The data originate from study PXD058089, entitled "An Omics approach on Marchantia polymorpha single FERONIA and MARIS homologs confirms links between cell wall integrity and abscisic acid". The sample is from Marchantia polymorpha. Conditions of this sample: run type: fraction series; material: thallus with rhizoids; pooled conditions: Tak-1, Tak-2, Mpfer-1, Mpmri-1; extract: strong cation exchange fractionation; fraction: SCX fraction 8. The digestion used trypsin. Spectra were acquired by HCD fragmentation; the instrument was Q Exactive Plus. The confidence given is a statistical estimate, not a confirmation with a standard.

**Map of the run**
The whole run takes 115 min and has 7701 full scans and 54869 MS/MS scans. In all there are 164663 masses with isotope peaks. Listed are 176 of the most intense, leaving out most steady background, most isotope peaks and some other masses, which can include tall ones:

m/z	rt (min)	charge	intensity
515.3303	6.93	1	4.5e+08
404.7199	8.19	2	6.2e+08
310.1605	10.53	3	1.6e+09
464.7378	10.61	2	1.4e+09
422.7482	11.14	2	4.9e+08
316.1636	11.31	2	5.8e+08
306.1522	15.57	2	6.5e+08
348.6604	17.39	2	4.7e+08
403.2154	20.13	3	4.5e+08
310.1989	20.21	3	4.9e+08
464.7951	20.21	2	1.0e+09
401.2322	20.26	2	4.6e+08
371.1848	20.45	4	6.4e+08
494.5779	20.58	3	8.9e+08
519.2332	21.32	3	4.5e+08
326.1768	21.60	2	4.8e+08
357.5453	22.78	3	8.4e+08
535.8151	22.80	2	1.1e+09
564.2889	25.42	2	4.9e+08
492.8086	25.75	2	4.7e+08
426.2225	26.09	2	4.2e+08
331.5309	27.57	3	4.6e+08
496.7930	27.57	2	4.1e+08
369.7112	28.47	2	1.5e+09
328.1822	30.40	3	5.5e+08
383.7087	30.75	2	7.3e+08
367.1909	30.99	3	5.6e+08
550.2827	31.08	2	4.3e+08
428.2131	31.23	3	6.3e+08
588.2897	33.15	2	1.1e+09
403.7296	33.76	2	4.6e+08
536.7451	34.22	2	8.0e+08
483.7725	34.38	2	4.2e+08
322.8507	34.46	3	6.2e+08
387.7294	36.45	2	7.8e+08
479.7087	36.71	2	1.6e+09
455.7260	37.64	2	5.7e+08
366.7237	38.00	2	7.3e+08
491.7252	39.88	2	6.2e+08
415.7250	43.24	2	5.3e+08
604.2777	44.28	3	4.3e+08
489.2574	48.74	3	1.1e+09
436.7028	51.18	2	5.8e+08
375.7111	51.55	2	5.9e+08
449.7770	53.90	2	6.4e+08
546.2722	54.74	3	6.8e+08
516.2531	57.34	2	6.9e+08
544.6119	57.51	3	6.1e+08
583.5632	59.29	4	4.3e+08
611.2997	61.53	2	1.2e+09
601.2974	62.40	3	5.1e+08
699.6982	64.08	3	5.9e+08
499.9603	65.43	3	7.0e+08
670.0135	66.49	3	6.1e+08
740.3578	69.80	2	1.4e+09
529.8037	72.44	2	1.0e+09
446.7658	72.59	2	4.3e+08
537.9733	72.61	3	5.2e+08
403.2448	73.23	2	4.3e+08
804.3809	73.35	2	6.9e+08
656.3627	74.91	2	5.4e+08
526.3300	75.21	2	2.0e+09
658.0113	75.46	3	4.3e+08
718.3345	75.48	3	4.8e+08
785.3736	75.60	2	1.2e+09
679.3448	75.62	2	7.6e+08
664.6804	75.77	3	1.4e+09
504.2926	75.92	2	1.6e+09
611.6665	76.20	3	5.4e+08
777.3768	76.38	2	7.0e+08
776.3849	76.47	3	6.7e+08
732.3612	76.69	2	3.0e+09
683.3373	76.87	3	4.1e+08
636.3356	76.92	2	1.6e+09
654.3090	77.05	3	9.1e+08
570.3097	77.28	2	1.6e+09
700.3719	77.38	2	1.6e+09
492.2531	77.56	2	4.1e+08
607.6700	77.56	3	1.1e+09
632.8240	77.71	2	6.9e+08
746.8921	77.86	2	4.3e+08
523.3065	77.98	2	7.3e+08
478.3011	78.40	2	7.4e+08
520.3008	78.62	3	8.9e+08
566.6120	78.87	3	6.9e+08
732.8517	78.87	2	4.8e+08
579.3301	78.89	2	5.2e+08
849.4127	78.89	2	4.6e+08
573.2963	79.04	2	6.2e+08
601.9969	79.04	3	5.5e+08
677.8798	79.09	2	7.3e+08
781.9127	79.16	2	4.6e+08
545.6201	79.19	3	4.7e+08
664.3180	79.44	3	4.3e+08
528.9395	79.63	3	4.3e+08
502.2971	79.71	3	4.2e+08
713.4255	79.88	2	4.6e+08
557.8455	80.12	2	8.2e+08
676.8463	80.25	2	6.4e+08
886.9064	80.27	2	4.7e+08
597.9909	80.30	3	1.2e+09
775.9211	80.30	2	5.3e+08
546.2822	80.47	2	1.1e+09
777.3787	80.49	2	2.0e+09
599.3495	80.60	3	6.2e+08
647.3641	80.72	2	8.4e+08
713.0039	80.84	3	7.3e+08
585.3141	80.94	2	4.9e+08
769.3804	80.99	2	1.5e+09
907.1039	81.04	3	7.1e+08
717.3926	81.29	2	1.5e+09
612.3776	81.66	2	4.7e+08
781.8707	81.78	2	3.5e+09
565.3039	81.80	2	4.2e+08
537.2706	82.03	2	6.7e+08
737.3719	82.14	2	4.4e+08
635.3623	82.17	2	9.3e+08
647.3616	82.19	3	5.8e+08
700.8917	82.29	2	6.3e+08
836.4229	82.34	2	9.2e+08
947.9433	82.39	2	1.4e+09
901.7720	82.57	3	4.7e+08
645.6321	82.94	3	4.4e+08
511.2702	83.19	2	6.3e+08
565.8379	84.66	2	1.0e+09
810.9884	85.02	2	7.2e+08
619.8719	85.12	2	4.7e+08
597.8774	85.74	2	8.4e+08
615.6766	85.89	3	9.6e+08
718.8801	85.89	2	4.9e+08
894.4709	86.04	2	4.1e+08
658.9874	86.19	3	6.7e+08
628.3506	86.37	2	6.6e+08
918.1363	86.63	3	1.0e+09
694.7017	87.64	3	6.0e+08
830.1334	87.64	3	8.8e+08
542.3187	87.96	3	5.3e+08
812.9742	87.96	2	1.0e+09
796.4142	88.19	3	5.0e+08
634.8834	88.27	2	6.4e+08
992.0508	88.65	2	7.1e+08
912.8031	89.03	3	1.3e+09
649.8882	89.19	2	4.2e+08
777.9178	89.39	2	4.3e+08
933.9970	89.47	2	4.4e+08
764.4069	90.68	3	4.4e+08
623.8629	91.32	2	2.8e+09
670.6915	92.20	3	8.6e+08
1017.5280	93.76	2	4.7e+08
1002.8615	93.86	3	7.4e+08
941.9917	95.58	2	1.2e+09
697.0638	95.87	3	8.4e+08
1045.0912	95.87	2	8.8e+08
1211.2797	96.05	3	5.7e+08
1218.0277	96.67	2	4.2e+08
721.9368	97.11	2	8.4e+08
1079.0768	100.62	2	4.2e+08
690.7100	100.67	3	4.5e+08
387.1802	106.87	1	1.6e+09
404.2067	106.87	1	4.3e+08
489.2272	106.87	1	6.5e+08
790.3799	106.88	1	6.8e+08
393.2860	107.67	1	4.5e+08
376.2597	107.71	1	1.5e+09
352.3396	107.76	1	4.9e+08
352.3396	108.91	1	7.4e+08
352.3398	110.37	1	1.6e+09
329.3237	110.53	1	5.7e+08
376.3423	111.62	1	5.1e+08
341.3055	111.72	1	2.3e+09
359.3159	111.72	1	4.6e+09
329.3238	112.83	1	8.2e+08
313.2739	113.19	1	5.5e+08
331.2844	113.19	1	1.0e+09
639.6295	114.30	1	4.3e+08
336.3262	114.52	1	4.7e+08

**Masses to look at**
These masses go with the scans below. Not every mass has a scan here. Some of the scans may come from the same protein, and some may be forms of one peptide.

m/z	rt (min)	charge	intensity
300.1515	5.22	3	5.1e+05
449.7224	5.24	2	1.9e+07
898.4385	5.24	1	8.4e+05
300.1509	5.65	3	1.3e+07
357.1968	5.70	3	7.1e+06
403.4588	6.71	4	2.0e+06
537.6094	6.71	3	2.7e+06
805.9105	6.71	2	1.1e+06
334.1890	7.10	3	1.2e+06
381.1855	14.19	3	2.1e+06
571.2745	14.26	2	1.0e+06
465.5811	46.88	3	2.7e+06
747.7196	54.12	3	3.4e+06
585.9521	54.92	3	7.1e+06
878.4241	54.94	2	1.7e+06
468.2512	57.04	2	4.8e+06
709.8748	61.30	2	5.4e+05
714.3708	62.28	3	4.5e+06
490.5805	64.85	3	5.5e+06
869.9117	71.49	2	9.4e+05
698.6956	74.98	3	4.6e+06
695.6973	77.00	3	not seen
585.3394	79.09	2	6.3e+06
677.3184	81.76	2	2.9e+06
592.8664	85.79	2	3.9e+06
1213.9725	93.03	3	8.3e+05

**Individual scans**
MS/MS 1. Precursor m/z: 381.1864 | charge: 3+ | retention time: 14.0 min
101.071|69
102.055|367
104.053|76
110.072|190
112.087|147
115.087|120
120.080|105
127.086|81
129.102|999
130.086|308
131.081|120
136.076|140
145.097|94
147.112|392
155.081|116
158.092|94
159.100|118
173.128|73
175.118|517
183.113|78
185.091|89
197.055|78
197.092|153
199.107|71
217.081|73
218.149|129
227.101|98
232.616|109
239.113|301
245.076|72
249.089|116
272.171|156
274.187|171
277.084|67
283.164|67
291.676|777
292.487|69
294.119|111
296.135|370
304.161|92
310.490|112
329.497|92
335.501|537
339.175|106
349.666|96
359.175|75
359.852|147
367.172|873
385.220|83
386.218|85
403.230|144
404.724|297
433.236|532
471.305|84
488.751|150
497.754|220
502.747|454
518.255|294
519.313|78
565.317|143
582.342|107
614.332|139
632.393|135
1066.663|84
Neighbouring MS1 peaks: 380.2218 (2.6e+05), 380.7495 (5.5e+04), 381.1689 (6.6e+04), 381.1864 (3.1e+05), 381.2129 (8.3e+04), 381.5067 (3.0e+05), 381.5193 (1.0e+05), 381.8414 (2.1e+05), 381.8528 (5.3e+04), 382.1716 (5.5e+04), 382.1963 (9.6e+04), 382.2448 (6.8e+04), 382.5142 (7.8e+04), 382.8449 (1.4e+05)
Explained peaks: 102.055 E immonium | 104.053 M immonium | 112.087 R-NH3 immonium | 158.092 y(1)-NH3 | 175.118 y(1) | 249.089 a(2) | 272.171 y(2) | 277.084 b(2) | 283.164 y(5)-NH3++ | 291.676 y(5)++ | 359.852 p-CH4SO+++ | 404.724 y(7)++ | 433.236 y(8)++ | 488.751 y(9)-H2O++ | 497.754 y(9)++ | 565.317 y(5)-NH3 | 582.342 y(5)
Sequence: M(ox)EGPEPGRPR
Confidence: 99%
Source protein: Agenet domain-containing protein (AXG93_3893s1370, A0A176WAB5)

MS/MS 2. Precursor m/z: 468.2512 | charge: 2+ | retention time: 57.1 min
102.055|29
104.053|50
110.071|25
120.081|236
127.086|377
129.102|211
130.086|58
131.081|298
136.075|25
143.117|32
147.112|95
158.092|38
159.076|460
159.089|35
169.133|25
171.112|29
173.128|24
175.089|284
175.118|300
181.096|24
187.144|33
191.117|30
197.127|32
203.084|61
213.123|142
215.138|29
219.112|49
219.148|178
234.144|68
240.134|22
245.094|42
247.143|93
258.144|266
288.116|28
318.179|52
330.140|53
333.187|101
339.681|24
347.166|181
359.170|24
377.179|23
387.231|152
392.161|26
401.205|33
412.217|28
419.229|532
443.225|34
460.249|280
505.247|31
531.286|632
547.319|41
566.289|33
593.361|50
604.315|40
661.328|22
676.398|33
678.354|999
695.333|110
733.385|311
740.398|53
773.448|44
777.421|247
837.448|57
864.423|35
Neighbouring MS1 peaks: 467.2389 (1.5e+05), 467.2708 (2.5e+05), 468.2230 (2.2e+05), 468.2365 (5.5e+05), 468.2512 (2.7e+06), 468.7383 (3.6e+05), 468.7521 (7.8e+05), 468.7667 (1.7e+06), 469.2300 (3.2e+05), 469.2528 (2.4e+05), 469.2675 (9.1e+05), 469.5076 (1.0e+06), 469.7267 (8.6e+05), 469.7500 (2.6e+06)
Explained peaks: 120.081 F immonium | 131.081 a(2) | 143.117 int. AV-CO | 158.092 y(1)-NH3 | 159.076 b(2) | 171.112 int. AV | 175.118 y(1) | 191.117 int. FA-CO | 219.112 int. FA | 219.148 int. VF-CO | 240.134 b(3)-H2O | 247.143 int. VF | 258.144 b(3) | 318.179 int. AVF | 330.140 y(3)-NH3 | 339.681 y(6)++ | 347.166 y(3) | 443.225 y(4)-NH3 | 460.249 y(4) | 531.286 y(5) | 661.328 y(6)-NH3 | 678.354 y(6) | 777.421 y(7)
Sequence: SAVFALGDR
Confidence: 99%
Source protein: Vacuolar protein sorting-associated protein 52 A (Mp_6g21530, A0AAF6BUK5)
Apparently also in the isolation window: VPM(ox)FIVSK, charge 2, m/z 468.76; its peaks: 147.112 y(1) | 197.127 b(2) | 234.144 y(2) | 593.361 y(5) | 604.315 b(5) | 740.398 y(6) | 837.448 y(7)

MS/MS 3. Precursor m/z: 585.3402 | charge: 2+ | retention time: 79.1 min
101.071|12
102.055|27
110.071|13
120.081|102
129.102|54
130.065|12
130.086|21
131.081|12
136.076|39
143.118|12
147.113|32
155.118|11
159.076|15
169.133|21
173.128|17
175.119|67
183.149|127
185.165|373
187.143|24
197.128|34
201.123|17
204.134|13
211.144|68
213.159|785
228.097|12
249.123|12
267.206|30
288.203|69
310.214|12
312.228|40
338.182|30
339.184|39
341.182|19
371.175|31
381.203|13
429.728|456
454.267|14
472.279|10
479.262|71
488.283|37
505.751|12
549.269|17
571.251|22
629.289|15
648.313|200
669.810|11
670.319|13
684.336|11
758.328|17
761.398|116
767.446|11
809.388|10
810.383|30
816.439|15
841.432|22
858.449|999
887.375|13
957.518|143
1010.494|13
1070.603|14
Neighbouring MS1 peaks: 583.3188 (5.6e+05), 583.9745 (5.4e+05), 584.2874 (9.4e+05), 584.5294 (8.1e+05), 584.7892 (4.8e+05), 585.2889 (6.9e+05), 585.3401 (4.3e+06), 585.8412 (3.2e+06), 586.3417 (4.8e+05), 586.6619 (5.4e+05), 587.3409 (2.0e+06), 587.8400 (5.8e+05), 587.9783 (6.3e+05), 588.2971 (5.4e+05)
Explained peaks: 102.055 E immonium | 169.133 int. VP-CO | 175.119 y(1) | 183.149 int. PL-CO | 185.165 a(2) | 197.128 int. VP | 211.144 int. PL | 213.159 b(2) | 288.203 y(2) | 310.214 int. LVP | 312.228 b(3) | 371.175 int. PLC(cam) | 381.203 y(6)++ | 429.728 y(7)++ | 479.262 y(8)++ | 488.283 y(4) | 571.251 int. PLC(cam)AE | 648.313 y(5) | 684.336 int. PLC(cam)AEL | 761.398 y(6) | 858.449 y(7) | 957.518 y(8) | 1070.603 y(9)
Sequence: VLVPLC(cam)AELR
Confidence: 99%
Source protein: Protein kinase domain-containing protein (AXG93_2899s1150, A0A176VE64)

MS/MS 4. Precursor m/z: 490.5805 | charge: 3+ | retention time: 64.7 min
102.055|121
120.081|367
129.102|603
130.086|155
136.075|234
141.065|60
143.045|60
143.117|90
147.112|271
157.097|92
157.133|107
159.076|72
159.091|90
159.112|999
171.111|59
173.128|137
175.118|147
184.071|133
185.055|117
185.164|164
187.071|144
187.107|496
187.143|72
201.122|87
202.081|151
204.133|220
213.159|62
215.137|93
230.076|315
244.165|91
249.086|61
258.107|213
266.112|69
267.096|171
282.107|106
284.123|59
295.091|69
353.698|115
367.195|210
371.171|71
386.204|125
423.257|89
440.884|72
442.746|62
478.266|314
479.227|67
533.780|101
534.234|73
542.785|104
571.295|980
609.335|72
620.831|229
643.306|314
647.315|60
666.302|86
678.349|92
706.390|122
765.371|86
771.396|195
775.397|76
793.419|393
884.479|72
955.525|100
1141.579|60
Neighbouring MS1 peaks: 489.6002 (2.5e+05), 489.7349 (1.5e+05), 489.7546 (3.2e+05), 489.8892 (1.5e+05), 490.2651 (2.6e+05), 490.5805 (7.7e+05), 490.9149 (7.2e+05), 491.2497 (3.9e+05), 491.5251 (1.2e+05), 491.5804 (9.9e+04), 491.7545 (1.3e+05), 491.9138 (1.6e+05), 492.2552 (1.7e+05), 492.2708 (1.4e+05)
Explained peaks: 102.055 E immonium | 120.081 F immonium | 129.102 y(1)-H2O | 130.086 y(1)-NH3 | 136.075 Y immonium | 147.112 y(1) | 157.097 int. VG | 159.076 int. GE-CO | 187.071 int. GE | 187.107 y(2)-NH3 | 202.081 a(2) | 204.133 y(2) | 230.076 b(2) | 258.107 int. GEA | 367.195 y(3) | 386.204 y(6)++ | 442.746 y(7)++ | 478.266 y(8)++ | 533.780 y(9)-H2O++ | 542.785 y(9)++ | 571.295 y(10)++ | 620.831 y(11)++ | 643.306 y(5) | 678.349 y(12)++ | 771.396 y(6) | 884.479 y(7) | 955.525 y(8) | 1141.579 y(10)
Sequence: NDVGEALKFEYGK
Confidence: 99%
Source protein: peptidylprolyl isomerase (AXG93_2960s1260, A0A176W7B4)

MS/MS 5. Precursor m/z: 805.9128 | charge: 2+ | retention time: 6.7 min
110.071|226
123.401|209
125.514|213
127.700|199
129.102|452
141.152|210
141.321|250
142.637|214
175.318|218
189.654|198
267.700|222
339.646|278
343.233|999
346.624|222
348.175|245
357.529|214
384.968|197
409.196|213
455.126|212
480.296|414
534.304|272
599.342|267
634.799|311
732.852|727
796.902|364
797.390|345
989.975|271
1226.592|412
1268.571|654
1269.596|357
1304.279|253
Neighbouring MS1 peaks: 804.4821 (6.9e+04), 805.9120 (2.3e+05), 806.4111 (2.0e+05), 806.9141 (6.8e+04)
Explained peaks: 110.071 H immonium | 129.102 y(1)-H2O | 343.233 y(3) | 480.296 y(4) | 634.799 b(12)++ | 732.852 b(14)++ | 796.902 p-H2O++ | 797.390 p-NH3++ | 1226.592 y(11) | 1268.571 b(12)
Sequence: KAGQSEATTEQHPVK
Confidence: 90%
Source protein: Agenet domain-containing protein (AXG93_3893s1370, A0A176WAB5)

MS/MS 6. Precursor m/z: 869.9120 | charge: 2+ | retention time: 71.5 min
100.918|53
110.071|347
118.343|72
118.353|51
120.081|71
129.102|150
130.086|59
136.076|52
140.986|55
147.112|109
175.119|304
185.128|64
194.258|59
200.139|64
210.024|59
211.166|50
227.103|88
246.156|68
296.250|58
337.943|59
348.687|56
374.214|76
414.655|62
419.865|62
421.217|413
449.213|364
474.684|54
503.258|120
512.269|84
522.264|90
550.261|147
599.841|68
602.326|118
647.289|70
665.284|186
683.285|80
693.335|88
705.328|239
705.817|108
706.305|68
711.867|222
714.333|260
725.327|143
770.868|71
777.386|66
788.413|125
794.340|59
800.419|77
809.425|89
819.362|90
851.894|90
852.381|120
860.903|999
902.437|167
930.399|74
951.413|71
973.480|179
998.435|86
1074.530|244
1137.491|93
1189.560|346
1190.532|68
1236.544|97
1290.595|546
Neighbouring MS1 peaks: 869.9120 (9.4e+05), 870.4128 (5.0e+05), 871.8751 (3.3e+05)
Explained peaks: 110.071 H immonium | 175.119 y(1) | 246.156 y(2) | 374.214 y(3) | 421.217 a(4) | 449.213 b(4) | 503.258 y(4) | 522.264 a(5) | 550.261 b(5) | 602.326 y(5) | 647.289 b(6)-H2O | 665.284 b(6) | 705.328 y(12)-H2O++ | 705.817 y(12)-NH3++ | 714.333 y(12)++ | 770.868 y(13)++ | 788.413 y(6) | 819.362 b(8)-H2O | 860.903 p-H2O++ | 902.437 y(7) | 951.413 b(9) | 973.480 y(8) | 1074.530 y(9) | 1137.491 b(10) | 1189.560 y(10) | 1236.544 b(11) | 1290.595 y(11)
Sequence: (pyro)-QSLHTDTANWVEQAR
Confidence: 99%
Source protein: Agenet domain-containing protein (AXG93_3893s1370, A0A176WAB5)

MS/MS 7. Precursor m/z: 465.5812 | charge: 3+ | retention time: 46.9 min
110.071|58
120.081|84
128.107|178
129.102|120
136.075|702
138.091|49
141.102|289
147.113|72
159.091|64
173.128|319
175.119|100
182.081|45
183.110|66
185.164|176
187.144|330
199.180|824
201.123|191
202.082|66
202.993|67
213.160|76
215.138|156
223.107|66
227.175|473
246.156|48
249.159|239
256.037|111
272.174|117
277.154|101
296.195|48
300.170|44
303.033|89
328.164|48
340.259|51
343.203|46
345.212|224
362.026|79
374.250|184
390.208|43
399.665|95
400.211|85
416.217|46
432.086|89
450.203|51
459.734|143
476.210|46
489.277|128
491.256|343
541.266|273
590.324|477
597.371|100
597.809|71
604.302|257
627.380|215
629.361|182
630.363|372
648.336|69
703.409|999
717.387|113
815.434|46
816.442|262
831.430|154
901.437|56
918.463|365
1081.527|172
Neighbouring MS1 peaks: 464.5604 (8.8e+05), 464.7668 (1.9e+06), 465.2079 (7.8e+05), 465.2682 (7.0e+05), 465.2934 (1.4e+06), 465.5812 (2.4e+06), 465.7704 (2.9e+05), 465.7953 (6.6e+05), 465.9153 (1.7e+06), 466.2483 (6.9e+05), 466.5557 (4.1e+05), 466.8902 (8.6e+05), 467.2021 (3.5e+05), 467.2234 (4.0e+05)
Explained peaks: 129.102 y(1)-H2O | 136.075 Y immonium | 147.113 y(1) | 173.128 a(2) | 183.110 b(2)-H2O | 201.123 b(2) | 296.195 b(3)-H2O | 374.250 y(3) | 416.217 y(7)++ | 459.734 y(8)++ | 489.277 y(4) | 541.266 y(9)++ | 597.809 y(10)++ | 604.302 y(5) | 648.336 y(11)++ | 717.387 y(6) | 831.430 y(7) | 901.437 y(8)-NH3 | 918.463 y(8) | 1081.527 y(9)
Sequence: VTLYSNIDDARK
Confidence: 99%
Source protein: peptidylprolyl isomerase (AXG93_2960s1260, A0A176W7B4)
Apparently also in the isolation window: LIIVTQSR, charge 2, m/z 465.29; its peaks: 175.119 y(1) | 227.175 b(2) | 340.259 b(3) | 390.208 y(3) | 491.256 y(4) | 590.324 y(5) | 703.409 y(6)

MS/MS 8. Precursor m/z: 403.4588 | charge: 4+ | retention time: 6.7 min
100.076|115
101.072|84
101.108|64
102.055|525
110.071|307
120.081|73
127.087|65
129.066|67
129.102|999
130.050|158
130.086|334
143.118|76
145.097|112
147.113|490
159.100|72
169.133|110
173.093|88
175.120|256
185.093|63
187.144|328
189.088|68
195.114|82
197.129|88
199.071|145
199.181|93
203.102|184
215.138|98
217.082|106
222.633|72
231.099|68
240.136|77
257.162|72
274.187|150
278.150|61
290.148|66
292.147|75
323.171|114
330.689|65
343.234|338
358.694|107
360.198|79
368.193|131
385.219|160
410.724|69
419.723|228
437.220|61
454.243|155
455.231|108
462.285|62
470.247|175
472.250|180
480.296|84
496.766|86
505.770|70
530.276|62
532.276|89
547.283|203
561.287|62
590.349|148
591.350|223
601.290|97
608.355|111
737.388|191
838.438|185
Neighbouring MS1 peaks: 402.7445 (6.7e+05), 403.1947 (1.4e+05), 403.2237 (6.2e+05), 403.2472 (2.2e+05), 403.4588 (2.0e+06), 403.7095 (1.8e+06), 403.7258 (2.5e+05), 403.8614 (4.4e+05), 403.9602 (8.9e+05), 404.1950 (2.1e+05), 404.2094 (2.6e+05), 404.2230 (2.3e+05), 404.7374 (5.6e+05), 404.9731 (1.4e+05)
Explained peaks: 101.072 Q immonium | 101.108 a(1) | 102.055 E immonium | 110.071 H immonium | 129.066 int. AG | 129.102 y(1)-H2O | 130.086 y(1)-NH3 | 145.097 int. AT-CO | 147.113 y(1) | 169.133 int. PV-CO | 173.093 int. AT | 185.093 int. TT-H2O | 189.088 int. SE-CO | 197.129 int. PV | 199.071 int. SE-H2O | 203.102 int. TT | 217.082 int. SE | 231.099 int. TE | 240.136 b(3)-NH3 | 257.162 b(3) | 292.147 b(6)-H2O++ | 343.234 y(3) | 360.198 y(6)-H2O++ | 368.193 b(4)-NH3 | 385.219 b(4) | 410.724 y(7)-H2O++ | 419.723 y(7)++ | 454.243 b(5)-H2O | 455.231 b(5)-NH3 | 462.285 y(4)-H2O | 470.247 y(8)++ | 472.250 b(5) | 480.296 y(4) | 496.766 y(9)-H2O++ | 505.770 y(9)++ | 561.287 y(10)-H2O++ | 601.290 b(6) | 608.355 y(5) | 737.388 y(6) | 838.438 y(7)
Sequence: KAGQSEATTEQHPVK
Confidence: 99%
Source protein: Agenet domain-containing protein (AXG93_3893s1370, A0A176WAB5)

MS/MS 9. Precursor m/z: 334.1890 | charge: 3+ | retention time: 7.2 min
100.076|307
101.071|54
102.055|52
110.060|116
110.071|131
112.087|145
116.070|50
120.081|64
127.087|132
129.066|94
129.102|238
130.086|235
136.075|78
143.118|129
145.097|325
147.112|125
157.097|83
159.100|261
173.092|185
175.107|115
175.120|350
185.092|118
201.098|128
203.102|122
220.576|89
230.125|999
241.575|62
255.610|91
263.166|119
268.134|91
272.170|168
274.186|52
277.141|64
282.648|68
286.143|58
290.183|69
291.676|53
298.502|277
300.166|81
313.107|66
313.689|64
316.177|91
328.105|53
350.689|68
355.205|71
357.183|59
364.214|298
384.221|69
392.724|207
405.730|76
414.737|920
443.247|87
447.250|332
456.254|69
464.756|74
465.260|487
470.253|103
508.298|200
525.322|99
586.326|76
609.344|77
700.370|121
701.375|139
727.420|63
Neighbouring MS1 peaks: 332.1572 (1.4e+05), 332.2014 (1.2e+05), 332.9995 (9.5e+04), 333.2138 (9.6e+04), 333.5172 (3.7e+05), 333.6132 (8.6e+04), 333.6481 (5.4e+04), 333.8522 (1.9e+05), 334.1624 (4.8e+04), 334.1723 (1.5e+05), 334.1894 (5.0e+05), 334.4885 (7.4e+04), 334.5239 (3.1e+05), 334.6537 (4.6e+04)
Explained peaks: 112.087 R-NH3 immonium | 145.097 a(2) | 173.092 b(2) | 175.120 y(1) | 263.166 y(4)++ | 272.170 y(2) | 313.689 y(5)++ | 355.205 y(6)-H2O++ | 364.214 y(6)++ | 405.730 y(7)-H2O++ | 414.737 y(7)++ | 456.254 y(8)-H2O++ | 465.260 y(8)++ | 508.298 y(4)-NH3 | 525.322 y(4) | 609.344 y(5)-NH3 | 727.420 y(6)
Sequence: ATTTTPRPR
Confidence: 99%
Source protein: Agenet domain-containing protein (AXG93_3893s1370, A0A176WAB5)

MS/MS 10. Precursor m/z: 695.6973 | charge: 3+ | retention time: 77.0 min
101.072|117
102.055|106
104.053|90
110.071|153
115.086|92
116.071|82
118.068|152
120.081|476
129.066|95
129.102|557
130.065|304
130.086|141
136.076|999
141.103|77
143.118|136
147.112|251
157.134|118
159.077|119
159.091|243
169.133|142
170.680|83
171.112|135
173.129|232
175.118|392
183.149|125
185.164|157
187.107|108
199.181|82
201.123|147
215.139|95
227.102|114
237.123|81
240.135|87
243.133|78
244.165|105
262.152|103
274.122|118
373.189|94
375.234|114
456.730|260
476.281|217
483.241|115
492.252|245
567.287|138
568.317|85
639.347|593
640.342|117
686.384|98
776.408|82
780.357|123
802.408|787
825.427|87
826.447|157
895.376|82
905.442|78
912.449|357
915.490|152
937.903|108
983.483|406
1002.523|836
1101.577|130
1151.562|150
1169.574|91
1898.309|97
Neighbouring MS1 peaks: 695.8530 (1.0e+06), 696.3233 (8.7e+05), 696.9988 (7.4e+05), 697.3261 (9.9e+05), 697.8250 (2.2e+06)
Explained peaks: 136.076 Y immonium | 143.118 int. VA-CO | 159.077 b(2) | 171.112 int. VA | 173.129 int. SI-CO | 175.118 y(1) | 187.107 int. VS | 201.123 int. SI | 215.139 int. TI | 262.152 y(2) | 375.234 y(3) | 456.730 b(10)++ | 476.281 y(4) | 483.241 b(11)-H2O++ | 492.252 b(11)++ | 568.317 b(6) | 639.347 b(7) | 802.408 y(6) | 912.449 b(10) | 915.490 y(7) | 983.483 b(11) | 1002.523 y(8) | 1101.577 y(9) | 1151.562 b(13)-H2O | 1169.574 b(13)
Sequence: GTGRPVATGDAVSIYYTISR picked at isotope +1
Confidence: 99%
Source protein: peptidylprolyl isomerase (AXG93_2960s1260, A0A176W7B4)

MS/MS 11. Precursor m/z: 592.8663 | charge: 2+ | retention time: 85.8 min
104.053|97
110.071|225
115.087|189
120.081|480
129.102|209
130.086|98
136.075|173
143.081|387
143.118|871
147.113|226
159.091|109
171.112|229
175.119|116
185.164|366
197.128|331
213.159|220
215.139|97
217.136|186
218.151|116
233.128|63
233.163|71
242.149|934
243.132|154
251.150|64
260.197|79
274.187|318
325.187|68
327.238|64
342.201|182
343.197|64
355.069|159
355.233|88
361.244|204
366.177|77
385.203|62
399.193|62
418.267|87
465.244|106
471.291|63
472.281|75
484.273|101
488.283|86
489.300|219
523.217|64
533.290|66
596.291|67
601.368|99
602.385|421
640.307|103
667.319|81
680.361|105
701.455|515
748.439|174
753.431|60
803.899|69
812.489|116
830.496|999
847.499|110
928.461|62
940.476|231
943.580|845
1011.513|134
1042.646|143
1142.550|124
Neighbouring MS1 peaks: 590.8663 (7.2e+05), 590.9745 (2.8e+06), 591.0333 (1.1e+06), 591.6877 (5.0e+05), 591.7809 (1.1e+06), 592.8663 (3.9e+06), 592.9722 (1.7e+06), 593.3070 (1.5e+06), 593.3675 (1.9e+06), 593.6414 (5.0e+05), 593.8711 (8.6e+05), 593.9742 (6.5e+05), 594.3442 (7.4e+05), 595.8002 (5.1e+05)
Explained peaks: 115.087 a(2) | 129.102 y(1)-H2O | 130.086 y(1)-NH3 | 143.081 b(2) | 147.113 y(1) | 185.164 int. VL-CO | 197.128 int. TL-H2O | 213.159 int. VL | 215.139 int. TL | 242.149 b(3) | 243.132 int. LE | 260.197 y(2) | 325.187 int. LQT-H2O | 327.238 a(4) | 342.201 int. VLE | 343.197 int. LQT | 355.233 b(4) | 361.244 y(3) | 471.291 y(4)-H2O | 484.273 b(5) | 489.300 y(4) | 602.385 y(5) | 701.455 y(6) | 812.489 y(7)-H2O | 830.496 y(7) | 943.580 y(8) | 1042.646 y(9)
Sequence: AAVLEVLQTLK
Confidence: 99%
Source protein: Protein kinase domain-containing protein (AXG93_2899s1150, A0A176VE64)
Apparently also in the isolation window: GLVDIHMAPYFDSIAK, charge 3, m/z 592.97; its peaks: 171.112 b(2) | 218.151 y(2) | 418.267 y(4) | 533.290 y(5) | 680.361 y(6) | 940.476 y(8) | 1011.513 y(9) | 1142.550 y(10)

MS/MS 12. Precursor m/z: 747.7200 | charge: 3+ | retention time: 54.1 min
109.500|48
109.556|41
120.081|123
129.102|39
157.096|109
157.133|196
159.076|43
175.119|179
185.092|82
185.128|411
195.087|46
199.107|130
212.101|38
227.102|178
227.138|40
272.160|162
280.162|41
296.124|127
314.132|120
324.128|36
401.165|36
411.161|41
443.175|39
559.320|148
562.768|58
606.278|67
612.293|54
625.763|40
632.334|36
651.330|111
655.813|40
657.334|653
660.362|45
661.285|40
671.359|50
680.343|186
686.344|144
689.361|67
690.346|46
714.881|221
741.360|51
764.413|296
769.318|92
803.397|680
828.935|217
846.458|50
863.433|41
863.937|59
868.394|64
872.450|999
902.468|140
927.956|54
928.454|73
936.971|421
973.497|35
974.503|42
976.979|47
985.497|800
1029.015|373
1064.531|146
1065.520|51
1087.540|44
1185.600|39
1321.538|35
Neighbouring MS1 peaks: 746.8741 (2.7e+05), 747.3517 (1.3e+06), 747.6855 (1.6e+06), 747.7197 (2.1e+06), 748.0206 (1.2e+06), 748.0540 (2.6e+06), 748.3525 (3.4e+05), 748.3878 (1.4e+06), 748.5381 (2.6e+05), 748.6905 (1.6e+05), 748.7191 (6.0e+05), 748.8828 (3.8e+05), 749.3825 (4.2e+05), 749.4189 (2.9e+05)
Explained peaks: 157.096 int. SP-CO | 157.133 a(2) | 159.076 int. AS | 175.119 y(1) | 185.092 int. SP | 185.128 b(2) | 199.107 int. TP | 212.101 int. PN | 227.102 int. PE | 272.160 b(3) | 280.162 y(5)++ | 296.124 int. SPE-H2O | 314.132 int. SPE | 401.165 int. SPES | 443.175 int. PESE | 559.320 y(5) | 657.334 y(18)+++ | 660.362 y(6) | 671.359 y(12)++ | 686.344 y(19)+++ | 714.881 y(13)++ | 764.413 y(14)++ | 828.935 y(15)++ | 846.458 y(8) | 863.937 y(16)-NH3++ | 872.450 y(16)++ | 928.454 y(17)-NH3++ | 936.971 y(17)++ | 976.979 y(18)-NH3++ | 985.497 y(18)++ | 1029.015 y(19)++ | 1064.531 y(20)++
Sequence: LASPESEVSRPNQVSTPVSTR
Confidence: 99%
Source protein: Agenet domain-containing protein (AXG93_3893s1370, A0A176WAB5)

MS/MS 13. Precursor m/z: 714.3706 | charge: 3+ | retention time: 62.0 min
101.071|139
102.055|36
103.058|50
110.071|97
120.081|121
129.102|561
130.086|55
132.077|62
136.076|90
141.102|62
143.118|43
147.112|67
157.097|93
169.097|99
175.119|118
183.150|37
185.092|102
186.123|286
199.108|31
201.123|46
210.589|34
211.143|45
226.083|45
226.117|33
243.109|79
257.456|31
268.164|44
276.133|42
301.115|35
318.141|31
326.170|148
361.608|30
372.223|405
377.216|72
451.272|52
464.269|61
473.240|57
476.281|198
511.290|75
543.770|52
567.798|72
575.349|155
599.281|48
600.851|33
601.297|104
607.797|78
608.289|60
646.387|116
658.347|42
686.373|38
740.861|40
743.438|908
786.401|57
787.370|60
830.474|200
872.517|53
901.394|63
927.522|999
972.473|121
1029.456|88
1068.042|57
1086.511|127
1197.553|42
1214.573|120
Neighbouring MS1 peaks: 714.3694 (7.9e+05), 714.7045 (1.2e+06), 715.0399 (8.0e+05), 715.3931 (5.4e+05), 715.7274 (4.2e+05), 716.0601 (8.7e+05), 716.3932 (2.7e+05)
Explained peaks: 101.071 Q immonium | 102.055 E immonium | 120.081 F immonium | 157.097 int. PS-CO | 169.097 b(2)-NH3 | 175.119 y(1) | 183.150 int. PL-CO | 185.092 int. PS | 186.123 b(2) | 201.123 int. VT | 211.143 int. PL | 226.117 int. QP | 243.109 int. NQ | 268.164 int. PAV | 276.133 int. FQ | 301.115 int. GEN | 326.170 int. PLD | 372.223 y(7)++ | 377.216 y(3) | 464.269 y(9)++ | 473.240 int. PLDF | 476.281 y(4) | 511.290 b(5) | 543.770 b(10)++ | 575.349 y(5) | 599.281 b(11)-NH3++ | 601.297 int. PLDFQ | 607.797 b(11)++ | 646.387 y(6) | 658.347 b(6) | 743.438 y(7) | 786.401 b(7) | 830.474 y(8) | 927.522 y(9) | 972.473 b(9) | 1086.511 b(10) | 1197.553 b(11)-NH3 | 1214.573 b(11)
Sequence: GKPLDFQGENQPSPAVVTTR
Confidence: 99%
Source protein: Agenet domain-containing protein (AXG93_3893s1370, A0A176WAB5)

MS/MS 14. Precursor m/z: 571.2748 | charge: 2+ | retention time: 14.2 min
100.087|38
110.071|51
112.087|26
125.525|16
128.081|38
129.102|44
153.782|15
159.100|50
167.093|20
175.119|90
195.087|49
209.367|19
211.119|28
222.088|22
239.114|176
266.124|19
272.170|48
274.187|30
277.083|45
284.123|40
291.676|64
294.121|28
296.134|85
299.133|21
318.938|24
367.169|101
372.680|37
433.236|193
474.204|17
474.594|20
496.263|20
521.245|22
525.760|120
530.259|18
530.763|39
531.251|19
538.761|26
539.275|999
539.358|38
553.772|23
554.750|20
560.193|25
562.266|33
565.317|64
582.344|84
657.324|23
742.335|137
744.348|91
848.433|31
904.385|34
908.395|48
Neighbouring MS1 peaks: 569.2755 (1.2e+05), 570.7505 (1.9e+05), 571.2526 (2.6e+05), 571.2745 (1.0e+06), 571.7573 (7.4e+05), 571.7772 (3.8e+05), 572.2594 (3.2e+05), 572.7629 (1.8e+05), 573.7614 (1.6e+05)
The same neutral mass as scan 1, in a different charge state and at about the same time. Recurring here: scan 1's b(2), y(1), y(2), y(5), y(5)++ and y(8)++.
Explained peaks: 112.087 R-NH3 immonium | 175.119 y(1) | 272.170 y(2) | 277.083 b(2) | 284.123 int. EGP | 291.676 y(5)++ | 433.236 y(8)++ | 539.275 p-CH4SO++ | 562.266 p-H2O++ | 565.317 y(5)-NH3 | 582.344 y(5) | 848.433 y(8)-NH3
Sequence: M(ox)EGPEPGRPR
Confidence: 90%
Source protein: Agenet domain-containing protein (AXG93_3893s1370, A0A176WAB5)

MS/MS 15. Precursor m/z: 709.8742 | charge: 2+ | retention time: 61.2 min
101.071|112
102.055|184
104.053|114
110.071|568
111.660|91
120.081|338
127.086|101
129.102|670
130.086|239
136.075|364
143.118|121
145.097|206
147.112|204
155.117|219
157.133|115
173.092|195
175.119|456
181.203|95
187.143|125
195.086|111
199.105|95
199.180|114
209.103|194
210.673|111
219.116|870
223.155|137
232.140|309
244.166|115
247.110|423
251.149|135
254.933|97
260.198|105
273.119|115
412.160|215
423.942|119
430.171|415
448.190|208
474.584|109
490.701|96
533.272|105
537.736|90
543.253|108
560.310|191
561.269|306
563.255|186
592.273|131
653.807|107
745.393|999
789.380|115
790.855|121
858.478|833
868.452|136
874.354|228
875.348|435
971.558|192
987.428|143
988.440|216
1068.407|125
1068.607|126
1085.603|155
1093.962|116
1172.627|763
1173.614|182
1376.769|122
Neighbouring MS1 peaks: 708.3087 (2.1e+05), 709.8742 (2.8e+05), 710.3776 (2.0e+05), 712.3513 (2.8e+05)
Explained peaks: 101.071 Q immonium | 104.053 M immonium | 175.119 y(1) | 219.116 a(2) | 247.110 b(2) | 273.119 int. QGS | 430.171 b(4)-H2O | 448.190 b(4) | 533.272 a(5) | 543.253 b(5)-H2O | 560.310 y(5) | 561.269 b(5) | 745.393 y(7) | 858.478 y(8) | 971.558 y(9) | 1085.603 y(10) | 1172.627 y(11)
Sequence: M(ox)VSNILGQGSQLR
Confidence: 99%
Source protein: Vacuolar protein sorting-associated protein 52 A (Mp_6g21530, A0AAF6BUK5)

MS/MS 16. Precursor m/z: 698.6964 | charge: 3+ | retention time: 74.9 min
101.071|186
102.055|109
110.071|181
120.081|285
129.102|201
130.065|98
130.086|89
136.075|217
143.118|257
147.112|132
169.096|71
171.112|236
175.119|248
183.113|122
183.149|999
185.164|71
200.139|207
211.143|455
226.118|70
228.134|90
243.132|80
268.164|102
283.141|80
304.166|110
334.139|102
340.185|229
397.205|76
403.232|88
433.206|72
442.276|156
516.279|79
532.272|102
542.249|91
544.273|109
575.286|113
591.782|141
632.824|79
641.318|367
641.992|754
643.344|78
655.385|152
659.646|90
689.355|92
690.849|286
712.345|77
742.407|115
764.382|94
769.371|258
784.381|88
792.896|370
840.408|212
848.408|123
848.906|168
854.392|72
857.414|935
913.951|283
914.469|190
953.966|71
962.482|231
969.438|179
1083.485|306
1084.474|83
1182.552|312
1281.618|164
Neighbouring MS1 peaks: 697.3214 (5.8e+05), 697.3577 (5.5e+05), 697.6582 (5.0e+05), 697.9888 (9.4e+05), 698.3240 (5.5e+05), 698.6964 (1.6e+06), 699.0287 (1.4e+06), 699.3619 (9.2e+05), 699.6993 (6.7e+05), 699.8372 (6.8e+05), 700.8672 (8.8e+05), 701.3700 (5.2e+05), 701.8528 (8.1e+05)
Explained peaks: 101.071 Q immonium | 102.055 E immonium | 110.071 H immonium | 120.081 F immonium | 143.118 a(2) | 169.096 int. AP | 171.112 b(2) | 175.119 y(1) | 183.149 int. PI-CO | 211.143 int. PI | 243.132 int. IE | 268.164 b(3) | 304.166 int. GFV | 334.139 int. EGF | 340.185 int. PIE | 397.205 int. PIEG | 403.232 int. GFVV | 433.206 int. EGFV | 542.249 y(10)++ | 544.273 int. PIEGF | 575.286 y(5) | 591.782 y(11)++ | 641.318 y(12)++ | 641.992 y(18)+++ | 643.344 int. PIEGFV | 690.849 y(13)++ | 712.345 y(6) | 764.382 y(14)++ | 769.371 y(7) | 784.381 y(15)-NH3++ | 792.896 y(15)++ | 840.408 y(8) | 848.408 y(16)-H2O++ | 848.906 y(16)-NH3++ | 857.414 y(16)++ | 913.951 y(17)++ | 953.966 y(18)-NH3++ | 962.482 y(18)++ | 969.438 y(9) | 1083.485 y(10) | 1182.552 y(11) | 1281.618 y(12)
Sequence: VAPIEGFVVVNEAGHNQGTR
Confidence: 99%
Source protein: Agenet domain-containing protein (AXG93_3893s1370, A0A176WAB5)

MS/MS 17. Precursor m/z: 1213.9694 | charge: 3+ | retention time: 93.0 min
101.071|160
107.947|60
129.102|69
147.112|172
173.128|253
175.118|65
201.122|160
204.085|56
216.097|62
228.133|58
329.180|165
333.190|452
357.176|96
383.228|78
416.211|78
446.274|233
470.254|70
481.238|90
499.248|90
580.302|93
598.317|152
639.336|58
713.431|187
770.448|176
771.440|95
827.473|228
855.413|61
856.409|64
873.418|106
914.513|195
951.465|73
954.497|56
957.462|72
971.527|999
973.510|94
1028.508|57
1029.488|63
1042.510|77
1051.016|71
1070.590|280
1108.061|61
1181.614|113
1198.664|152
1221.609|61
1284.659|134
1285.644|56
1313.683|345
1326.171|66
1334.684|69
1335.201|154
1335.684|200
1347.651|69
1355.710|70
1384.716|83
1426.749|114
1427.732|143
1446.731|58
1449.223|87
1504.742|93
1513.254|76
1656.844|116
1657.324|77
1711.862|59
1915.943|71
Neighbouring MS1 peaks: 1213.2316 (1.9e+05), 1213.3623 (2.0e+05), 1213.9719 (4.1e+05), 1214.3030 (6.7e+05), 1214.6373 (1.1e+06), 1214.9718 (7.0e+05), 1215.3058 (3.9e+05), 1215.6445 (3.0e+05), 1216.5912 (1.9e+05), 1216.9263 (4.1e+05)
Explained peaks: 101.071 Q immonium | 129.102 y(1)-H2O | 147.112 y(1) | 173.128 a(2) | 201.122 b(2) | 216.097 int. QS | 228.133 int. VQ | 329.180 b(3) | 333.190 y(2) | 357.176 int. VQE | 416.211 b(4) | 446.274 y(3) | 499.248 b(5)-H2O | 598.317 b(6)-H2O | 713.431 y(6) | 770.448 y(7) | 827.473 y(8) | 855.413 b(8)-H2O | 856.409 b(8)-NH3 | 873.418 b(8) | 914.513 y(9) | 954.497 b(9)-H2O | 971.527 y(10) | 1042.510 b(19)-NH3++ | 1051.016 b(19)++ | 1070.590 y(11) | 1181.614 y(12)-NH3 | 1198.664 y(12) | 1221.609 b(22)++ | 1285.644 b(23)++ | 1313.683 y(13) | 1326.171 b(24)-H2O++ | 1334.684 y(25)++ | 1355.710 b(13) | 1426.749 y(14) | 1711.862 y(32)-NH3++
Sequence: TVQSTVQEVTGPKPLQDYELLDQVGSGGPGLIWK
Confidence: 99%
Source protein: Protein kinase domain-containing protein (AXG93_2899s1150, A0A176VE64)

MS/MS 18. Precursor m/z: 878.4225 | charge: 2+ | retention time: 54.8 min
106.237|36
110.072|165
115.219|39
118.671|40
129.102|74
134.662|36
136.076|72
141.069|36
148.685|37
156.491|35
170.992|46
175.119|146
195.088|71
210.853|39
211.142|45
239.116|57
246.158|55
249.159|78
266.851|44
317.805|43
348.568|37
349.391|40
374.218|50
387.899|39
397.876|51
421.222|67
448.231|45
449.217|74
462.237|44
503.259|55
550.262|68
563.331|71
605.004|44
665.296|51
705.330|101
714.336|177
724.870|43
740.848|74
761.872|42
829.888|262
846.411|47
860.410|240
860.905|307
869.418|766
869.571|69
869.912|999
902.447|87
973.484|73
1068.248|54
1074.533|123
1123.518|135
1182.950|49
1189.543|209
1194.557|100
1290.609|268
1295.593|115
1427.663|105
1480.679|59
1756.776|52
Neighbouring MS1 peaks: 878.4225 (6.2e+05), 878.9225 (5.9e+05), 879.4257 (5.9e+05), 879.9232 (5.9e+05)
Compared with scan 6, this peptide measures about 17.02 Da heavier. The peaks in common include that scan's y(3), y(4), y(7), y(8), y(9), y(10), y(11) and y(12)++.
Explained peaks: 110.072 H immonium | 175.119 y(1) | 239.116 int. HT | 246.158 y(2) | 374.218 y(3) | 448.231 b(4)-H2O | 449.217 b(4)-NH3 | 503.259 y(4) | 550.262 b(5)-NH3 | 665.296 b(6)-NH3 | 705.330 y(12)-H2O++ | 714.336 y(12)++ | 761.872 y(13)-H2O++ | 869.418 p-H2O++ | 869.912 p-NH3++ | 902.447 y(7) | 973.484 y(8) | 1074.533 y(9) | 1189.543 y(10) | 1290.609 y(11) | 1427.663 y(12)
Sequence: QSLHTDTANWVEQAR
Confidence: 99%
Source protein: Agenet domain-containing protein (AXG93_3893s1370, A0A176WAB5)

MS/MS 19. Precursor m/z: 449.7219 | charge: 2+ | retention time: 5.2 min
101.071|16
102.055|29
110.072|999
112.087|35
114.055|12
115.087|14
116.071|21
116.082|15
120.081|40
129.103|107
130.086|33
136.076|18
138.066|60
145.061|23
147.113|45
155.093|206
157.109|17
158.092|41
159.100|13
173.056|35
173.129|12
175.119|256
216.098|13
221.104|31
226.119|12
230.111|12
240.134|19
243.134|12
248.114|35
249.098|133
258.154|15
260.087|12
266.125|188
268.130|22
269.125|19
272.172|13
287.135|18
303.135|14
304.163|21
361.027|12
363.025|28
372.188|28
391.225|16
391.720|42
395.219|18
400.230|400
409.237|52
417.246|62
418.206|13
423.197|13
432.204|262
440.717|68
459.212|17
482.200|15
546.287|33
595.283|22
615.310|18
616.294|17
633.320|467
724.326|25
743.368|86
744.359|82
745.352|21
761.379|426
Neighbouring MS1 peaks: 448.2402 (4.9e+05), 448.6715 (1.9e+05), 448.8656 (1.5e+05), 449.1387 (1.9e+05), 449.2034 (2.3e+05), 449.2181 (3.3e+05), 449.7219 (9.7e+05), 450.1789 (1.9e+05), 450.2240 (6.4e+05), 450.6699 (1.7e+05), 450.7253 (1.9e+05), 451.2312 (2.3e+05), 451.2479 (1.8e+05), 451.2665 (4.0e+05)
Explained peaks: 101.071 Q immonium | 102.055 E immonium | 110.072 H immonium | 112.087 R-NH3 immonium | 157.109 y(1)-H2O | 158.092 y(1)-NH3 | 175.119 y(1) | 216.098 int. QS | 243.134 int. EL | 248.114 b(2)-H2O | 249.098 b(2)-NH3 | 266.125 b(2) | 287.135 y(2)-NH3 | 304.163 y(2) | 372.188 y(6)-H2O++ | 417.246 y(3) | 440.717 p-H2O++ | 459.212 int. SELE | 482.200 b(4) | 546.287 y(4) | 595.283 b(5) | 615.310 y(5)-H2O | 616.294 y(5)-NH3 | 633.320 y(5) | 724.326 b(6) | 743.368 y(6)-H2O | 744.359 y(6)-NH3 | 761.379 y(6)
Sequence: HQSELER
Confidence: 99%
Source protein: Agenet domain-containing protein (AXG93_3893s1370, A0A176WAB5)

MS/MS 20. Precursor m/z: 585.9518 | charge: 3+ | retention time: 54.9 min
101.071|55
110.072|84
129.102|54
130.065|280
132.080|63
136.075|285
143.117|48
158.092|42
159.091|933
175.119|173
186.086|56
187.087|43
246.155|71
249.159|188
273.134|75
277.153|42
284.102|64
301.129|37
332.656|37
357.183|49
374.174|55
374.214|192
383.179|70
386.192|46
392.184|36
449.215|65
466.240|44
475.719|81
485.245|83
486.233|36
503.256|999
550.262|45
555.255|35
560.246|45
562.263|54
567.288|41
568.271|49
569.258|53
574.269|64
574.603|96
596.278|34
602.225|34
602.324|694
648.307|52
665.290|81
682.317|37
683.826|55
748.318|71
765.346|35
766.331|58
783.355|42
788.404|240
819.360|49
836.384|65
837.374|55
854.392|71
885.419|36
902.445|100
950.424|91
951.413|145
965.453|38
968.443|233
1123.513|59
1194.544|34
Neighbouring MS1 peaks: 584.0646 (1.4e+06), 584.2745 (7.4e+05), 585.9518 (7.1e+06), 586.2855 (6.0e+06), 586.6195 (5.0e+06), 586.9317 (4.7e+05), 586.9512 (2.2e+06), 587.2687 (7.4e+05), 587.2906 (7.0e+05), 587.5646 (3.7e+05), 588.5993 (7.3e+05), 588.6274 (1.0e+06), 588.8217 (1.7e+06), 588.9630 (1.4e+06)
Same neutral mass as scan 18, at another charge and at about the same time. Recurring here: that scan's y(1), y(2), y(3), y(4) and y(7).
Explained peaks: 101.071 a(1) | 110.072 H immonium | 158.092 y(1)-NH3 | 159.091 W immonium | 175.119 y(1) | 186.086 int. AN | 246.155 y(2) | 273.134 int. NW-CO | 301.129 int. NW | 332.656 b(6)-H2O++ | 357.183 y(3)-NH3 | 374.214 y(3) | 383.179 b(7)-H2O++ | 386.192 y(6)-NH3++ | 392.184 b(7)++ | 449.215 b(4)-NH3 | 466.240 b(4) | 475.719 b(9)-H2O++ | 485.245 y(4)-H2O | 486.233 y(4)-NH3 | 503.256 y(4) | 550.262 b(5)-NH3 | 567.288 b(5) | 602.324 y(5) | 665.290 b(6)-NH3 | 682.317 b(6) | 765.346 b(7)-H2O | 766.331 b(7)-NH3 | 783.355 b(7) | 788.404 y(6) | 836.384 b(8)-H2O | 837.374 b(8)-NH3 | 854.392 b(8) | 885.419 y(7)-NH3 | 902.445 y(7) | 950.424 b(9)-H2O | 951.413 b(9)-NH3 | 968.443 b(9)
Sequence: QSLHTDTANWVEQAR
Confidence: 99%
Source protein: Agenet domain-containing protein (AXG93_3893s1370, A0A176WAB5)

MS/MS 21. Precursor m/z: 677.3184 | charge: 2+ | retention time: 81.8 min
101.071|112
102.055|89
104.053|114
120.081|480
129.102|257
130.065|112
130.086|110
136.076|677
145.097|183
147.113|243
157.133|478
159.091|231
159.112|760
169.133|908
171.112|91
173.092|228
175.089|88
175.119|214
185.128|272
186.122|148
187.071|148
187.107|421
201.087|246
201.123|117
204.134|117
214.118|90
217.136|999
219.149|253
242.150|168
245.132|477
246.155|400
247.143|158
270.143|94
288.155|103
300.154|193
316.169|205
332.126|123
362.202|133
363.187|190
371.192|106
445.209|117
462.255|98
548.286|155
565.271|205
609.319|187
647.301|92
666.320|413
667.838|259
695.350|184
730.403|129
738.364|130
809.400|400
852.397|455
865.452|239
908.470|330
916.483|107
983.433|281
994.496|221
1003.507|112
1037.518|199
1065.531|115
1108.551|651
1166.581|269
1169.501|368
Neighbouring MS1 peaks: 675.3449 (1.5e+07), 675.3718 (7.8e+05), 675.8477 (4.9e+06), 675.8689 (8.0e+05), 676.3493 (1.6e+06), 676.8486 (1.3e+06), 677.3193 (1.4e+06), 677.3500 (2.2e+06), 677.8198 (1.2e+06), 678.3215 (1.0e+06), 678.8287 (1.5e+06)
Explained peaks: 102.055 E immonium | 104.053 M immonium | 120.081 F immonium | 157.133 a(2) | 159.091 W immonium | 175.119 y(1) | 185.128 b(2) | 242.150 b(3) | 246.155 y(2) | 300.154 int. LGE | 371.192 b(4) | 565.271 y(5) | 666.320 y(6) | 852.397 y(7) | 983.433 y(8) | 1169.501 y(10)
Sequence: ALGEMWTGFDAR
Confidence: 99%
Source protein: Protein kinase domain-containing protein (AXG93_2899s1150, A0A176VE64)

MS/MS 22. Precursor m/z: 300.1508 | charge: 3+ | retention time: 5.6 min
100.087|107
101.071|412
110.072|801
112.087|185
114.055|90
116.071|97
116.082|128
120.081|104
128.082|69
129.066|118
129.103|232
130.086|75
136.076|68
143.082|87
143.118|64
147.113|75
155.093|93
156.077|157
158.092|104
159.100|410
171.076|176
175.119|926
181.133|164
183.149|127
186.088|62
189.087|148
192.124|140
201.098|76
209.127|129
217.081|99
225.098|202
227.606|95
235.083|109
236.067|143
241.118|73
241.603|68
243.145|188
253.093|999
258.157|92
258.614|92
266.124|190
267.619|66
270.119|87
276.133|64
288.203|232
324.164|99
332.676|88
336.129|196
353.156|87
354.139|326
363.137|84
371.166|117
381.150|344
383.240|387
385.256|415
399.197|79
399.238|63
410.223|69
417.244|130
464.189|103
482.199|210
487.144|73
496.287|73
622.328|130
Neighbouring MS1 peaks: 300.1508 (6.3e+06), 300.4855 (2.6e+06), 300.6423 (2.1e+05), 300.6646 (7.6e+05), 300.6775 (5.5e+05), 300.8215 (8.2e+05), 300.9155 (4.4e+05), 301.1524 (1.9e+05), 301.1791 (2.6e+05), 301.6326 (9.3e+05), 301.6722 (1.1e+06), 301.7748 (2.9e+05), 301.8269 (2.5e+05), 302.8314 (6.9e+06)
The same neutral mass as scan 19, at another charge and at about the same time. The peaks in common include that scan's b(2), b(4), y(1) and y(3).
Explained peaks: 101.071 Q immonium | 110.072 H immonium | 112.087 R-NH3 immonium | 158.092 y(1)-NH3 | 175.119 y(1) | 209.127 y(3)++ | 241.603 b(4)++ | 266.124 b(2) | 336.129 b(3)-NH3 | 353.156 b(3) | 399.238 y(3)-H2O | 417.244 y(3) | 464.189 b(4)-H2O | 482.199 b(4)
Sequence: HQSELER
Confidence: 75%
Source protein: Agenet domain-containing protein (AXG93_3893s1370, A0A176WAB5), if the peptide is right

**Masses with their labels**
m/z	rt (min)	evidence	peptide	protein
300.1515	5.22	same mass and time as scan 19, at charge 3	HQSELER	Agenet domain-containing protein (A0A176WAB5)
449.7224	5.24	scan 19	HQSELER	Agenet domain-containing protein (A0A176WAB5)
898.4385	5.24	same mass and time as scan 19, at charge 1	HQSELER	Agenet domain-containing protein (A0A176WAB5)
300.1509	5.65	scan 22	HQSELER (uncertain)	Agenet domain-containing protein (A0A176WAB5), if the peptide is right
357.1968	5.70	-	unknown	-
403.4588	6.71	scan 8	KAGQSEATTEQHPVK	Agenet domain-containing protein (A0A176WAB5)
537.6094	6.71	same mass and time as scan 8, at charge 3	KAGQSEATTEQHPVK	Agenet domain-containing protein (A0A176WAB5)
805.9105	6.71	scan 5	KAGQSEATTEQHPVK	Agenet domain-containing protein (A0A176WAB5)
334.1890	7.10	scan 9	ATTTTPRPR	Agenet domain-containing protein (A0A176WAB5)
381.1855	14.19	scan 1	M(ox)EGPEPGRPR	Agenet domain-containing protein (A0A176WAB5)
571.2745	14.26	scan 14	M(ox)EGPEPGRPR	Agenet domain-containing protein (A0A176WAB5)
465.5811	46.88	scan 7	VTLYSNIDDARK	peptidylprolyl isomerase (A0A176W7B4)
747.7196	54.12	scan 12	LASPESEVSRPNQVSTPVSTR	Agenet domain-containing protein (A0A176WAB5)
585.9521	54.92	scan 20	QSLHTDTANWVEQAR	Agenet domain-containing protein (A0A176WAB5)
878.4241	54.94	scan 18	QSLHTDTANWVEQAR	Agenet domain-containing protein (A0A176WAB5)
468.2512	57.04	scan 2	SAVFALGDR	Vacuolar protein sorting-associated protein 52 A (A0AAF6BUK5)
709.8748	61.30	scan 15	M(ox)VSNILGQGSQLR	Vacuolar protein sorting-associated protein 52 A (A0AAF6BUK5)
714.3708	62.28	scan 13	GKPLDFQGENQPSPAVVTTR	Agenet domain-containing protein (A0A176WAB5)
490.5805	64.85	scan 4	NDVGEALKFEYGK	peptidylprolyl isomerase (A0A176W7B4)
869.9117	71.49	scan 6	(pyro)-QSLHTDTANWVEQAR	Agenet domain-containing protein (A0A176WAB5)
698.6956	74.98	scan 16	VAPIEGFVVVNEAGHNQGTR	Agenet domain-containing protein (A0A176WAB5)
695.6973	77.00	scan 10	GTGRPVATGDAVSIYYTISR picked at isotope +1	peptidylprolyl isomerase (A0A176W7B4)
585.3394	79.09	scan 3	VLVPLC(cam)AELR	Protein kinase domain-containing protein (A0A176VE64)
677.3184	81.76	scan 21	ALGEMWTGFDAR	Protein kinase domain-containing protein (A0A176VE64)
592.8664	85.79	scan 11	AAVLEVLQTLK	Protein kinase domain-containing protein (A0A176VE64)
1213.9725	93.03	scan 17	TVQSTVQEVTGPKPLQDYELLDQVGSGGPGLIWK	Protein kinase domain-containing protein (A0A176VE64)

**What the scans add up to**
- Scans 1, 5, 6, 8, 9, 12, 13, 14, 16, 18, 19 and 20: 8 peptides of Agenet domain-containing protein (AXG93_3893s1370, A0A176WAB5). These scans cover residues 48-54, 178-197, 316-324, 385-399, 592-606, 733-742, 892-911 and 929-949 of its 1082 residues. Scan 22 may belong here too.
- Scans 2 and 15: 2 peptides of Vacuolar protein sorting-associated protein 52 A (Mp_6g21530, A0AAF6BUK5). These scans cover residues 57-69 and 334-342 of its 707 residues.
- Scans 3, 11, 17 and 21: 4 peptides of Protein kinase domain-containing protein (AXG93_2899s1150, A0A176VE64). These scans cover residues 22-55, 372-383, 389-398 and 538-548 of its 909 residues.
- Scans 4, 7 and 10: 3 peptides of peptidylprolyl isomerase (AXG93_2960s1260, A0A176W7B4). These scans cover residues 86-97, 128-147 and 164-176 of its 247 residues.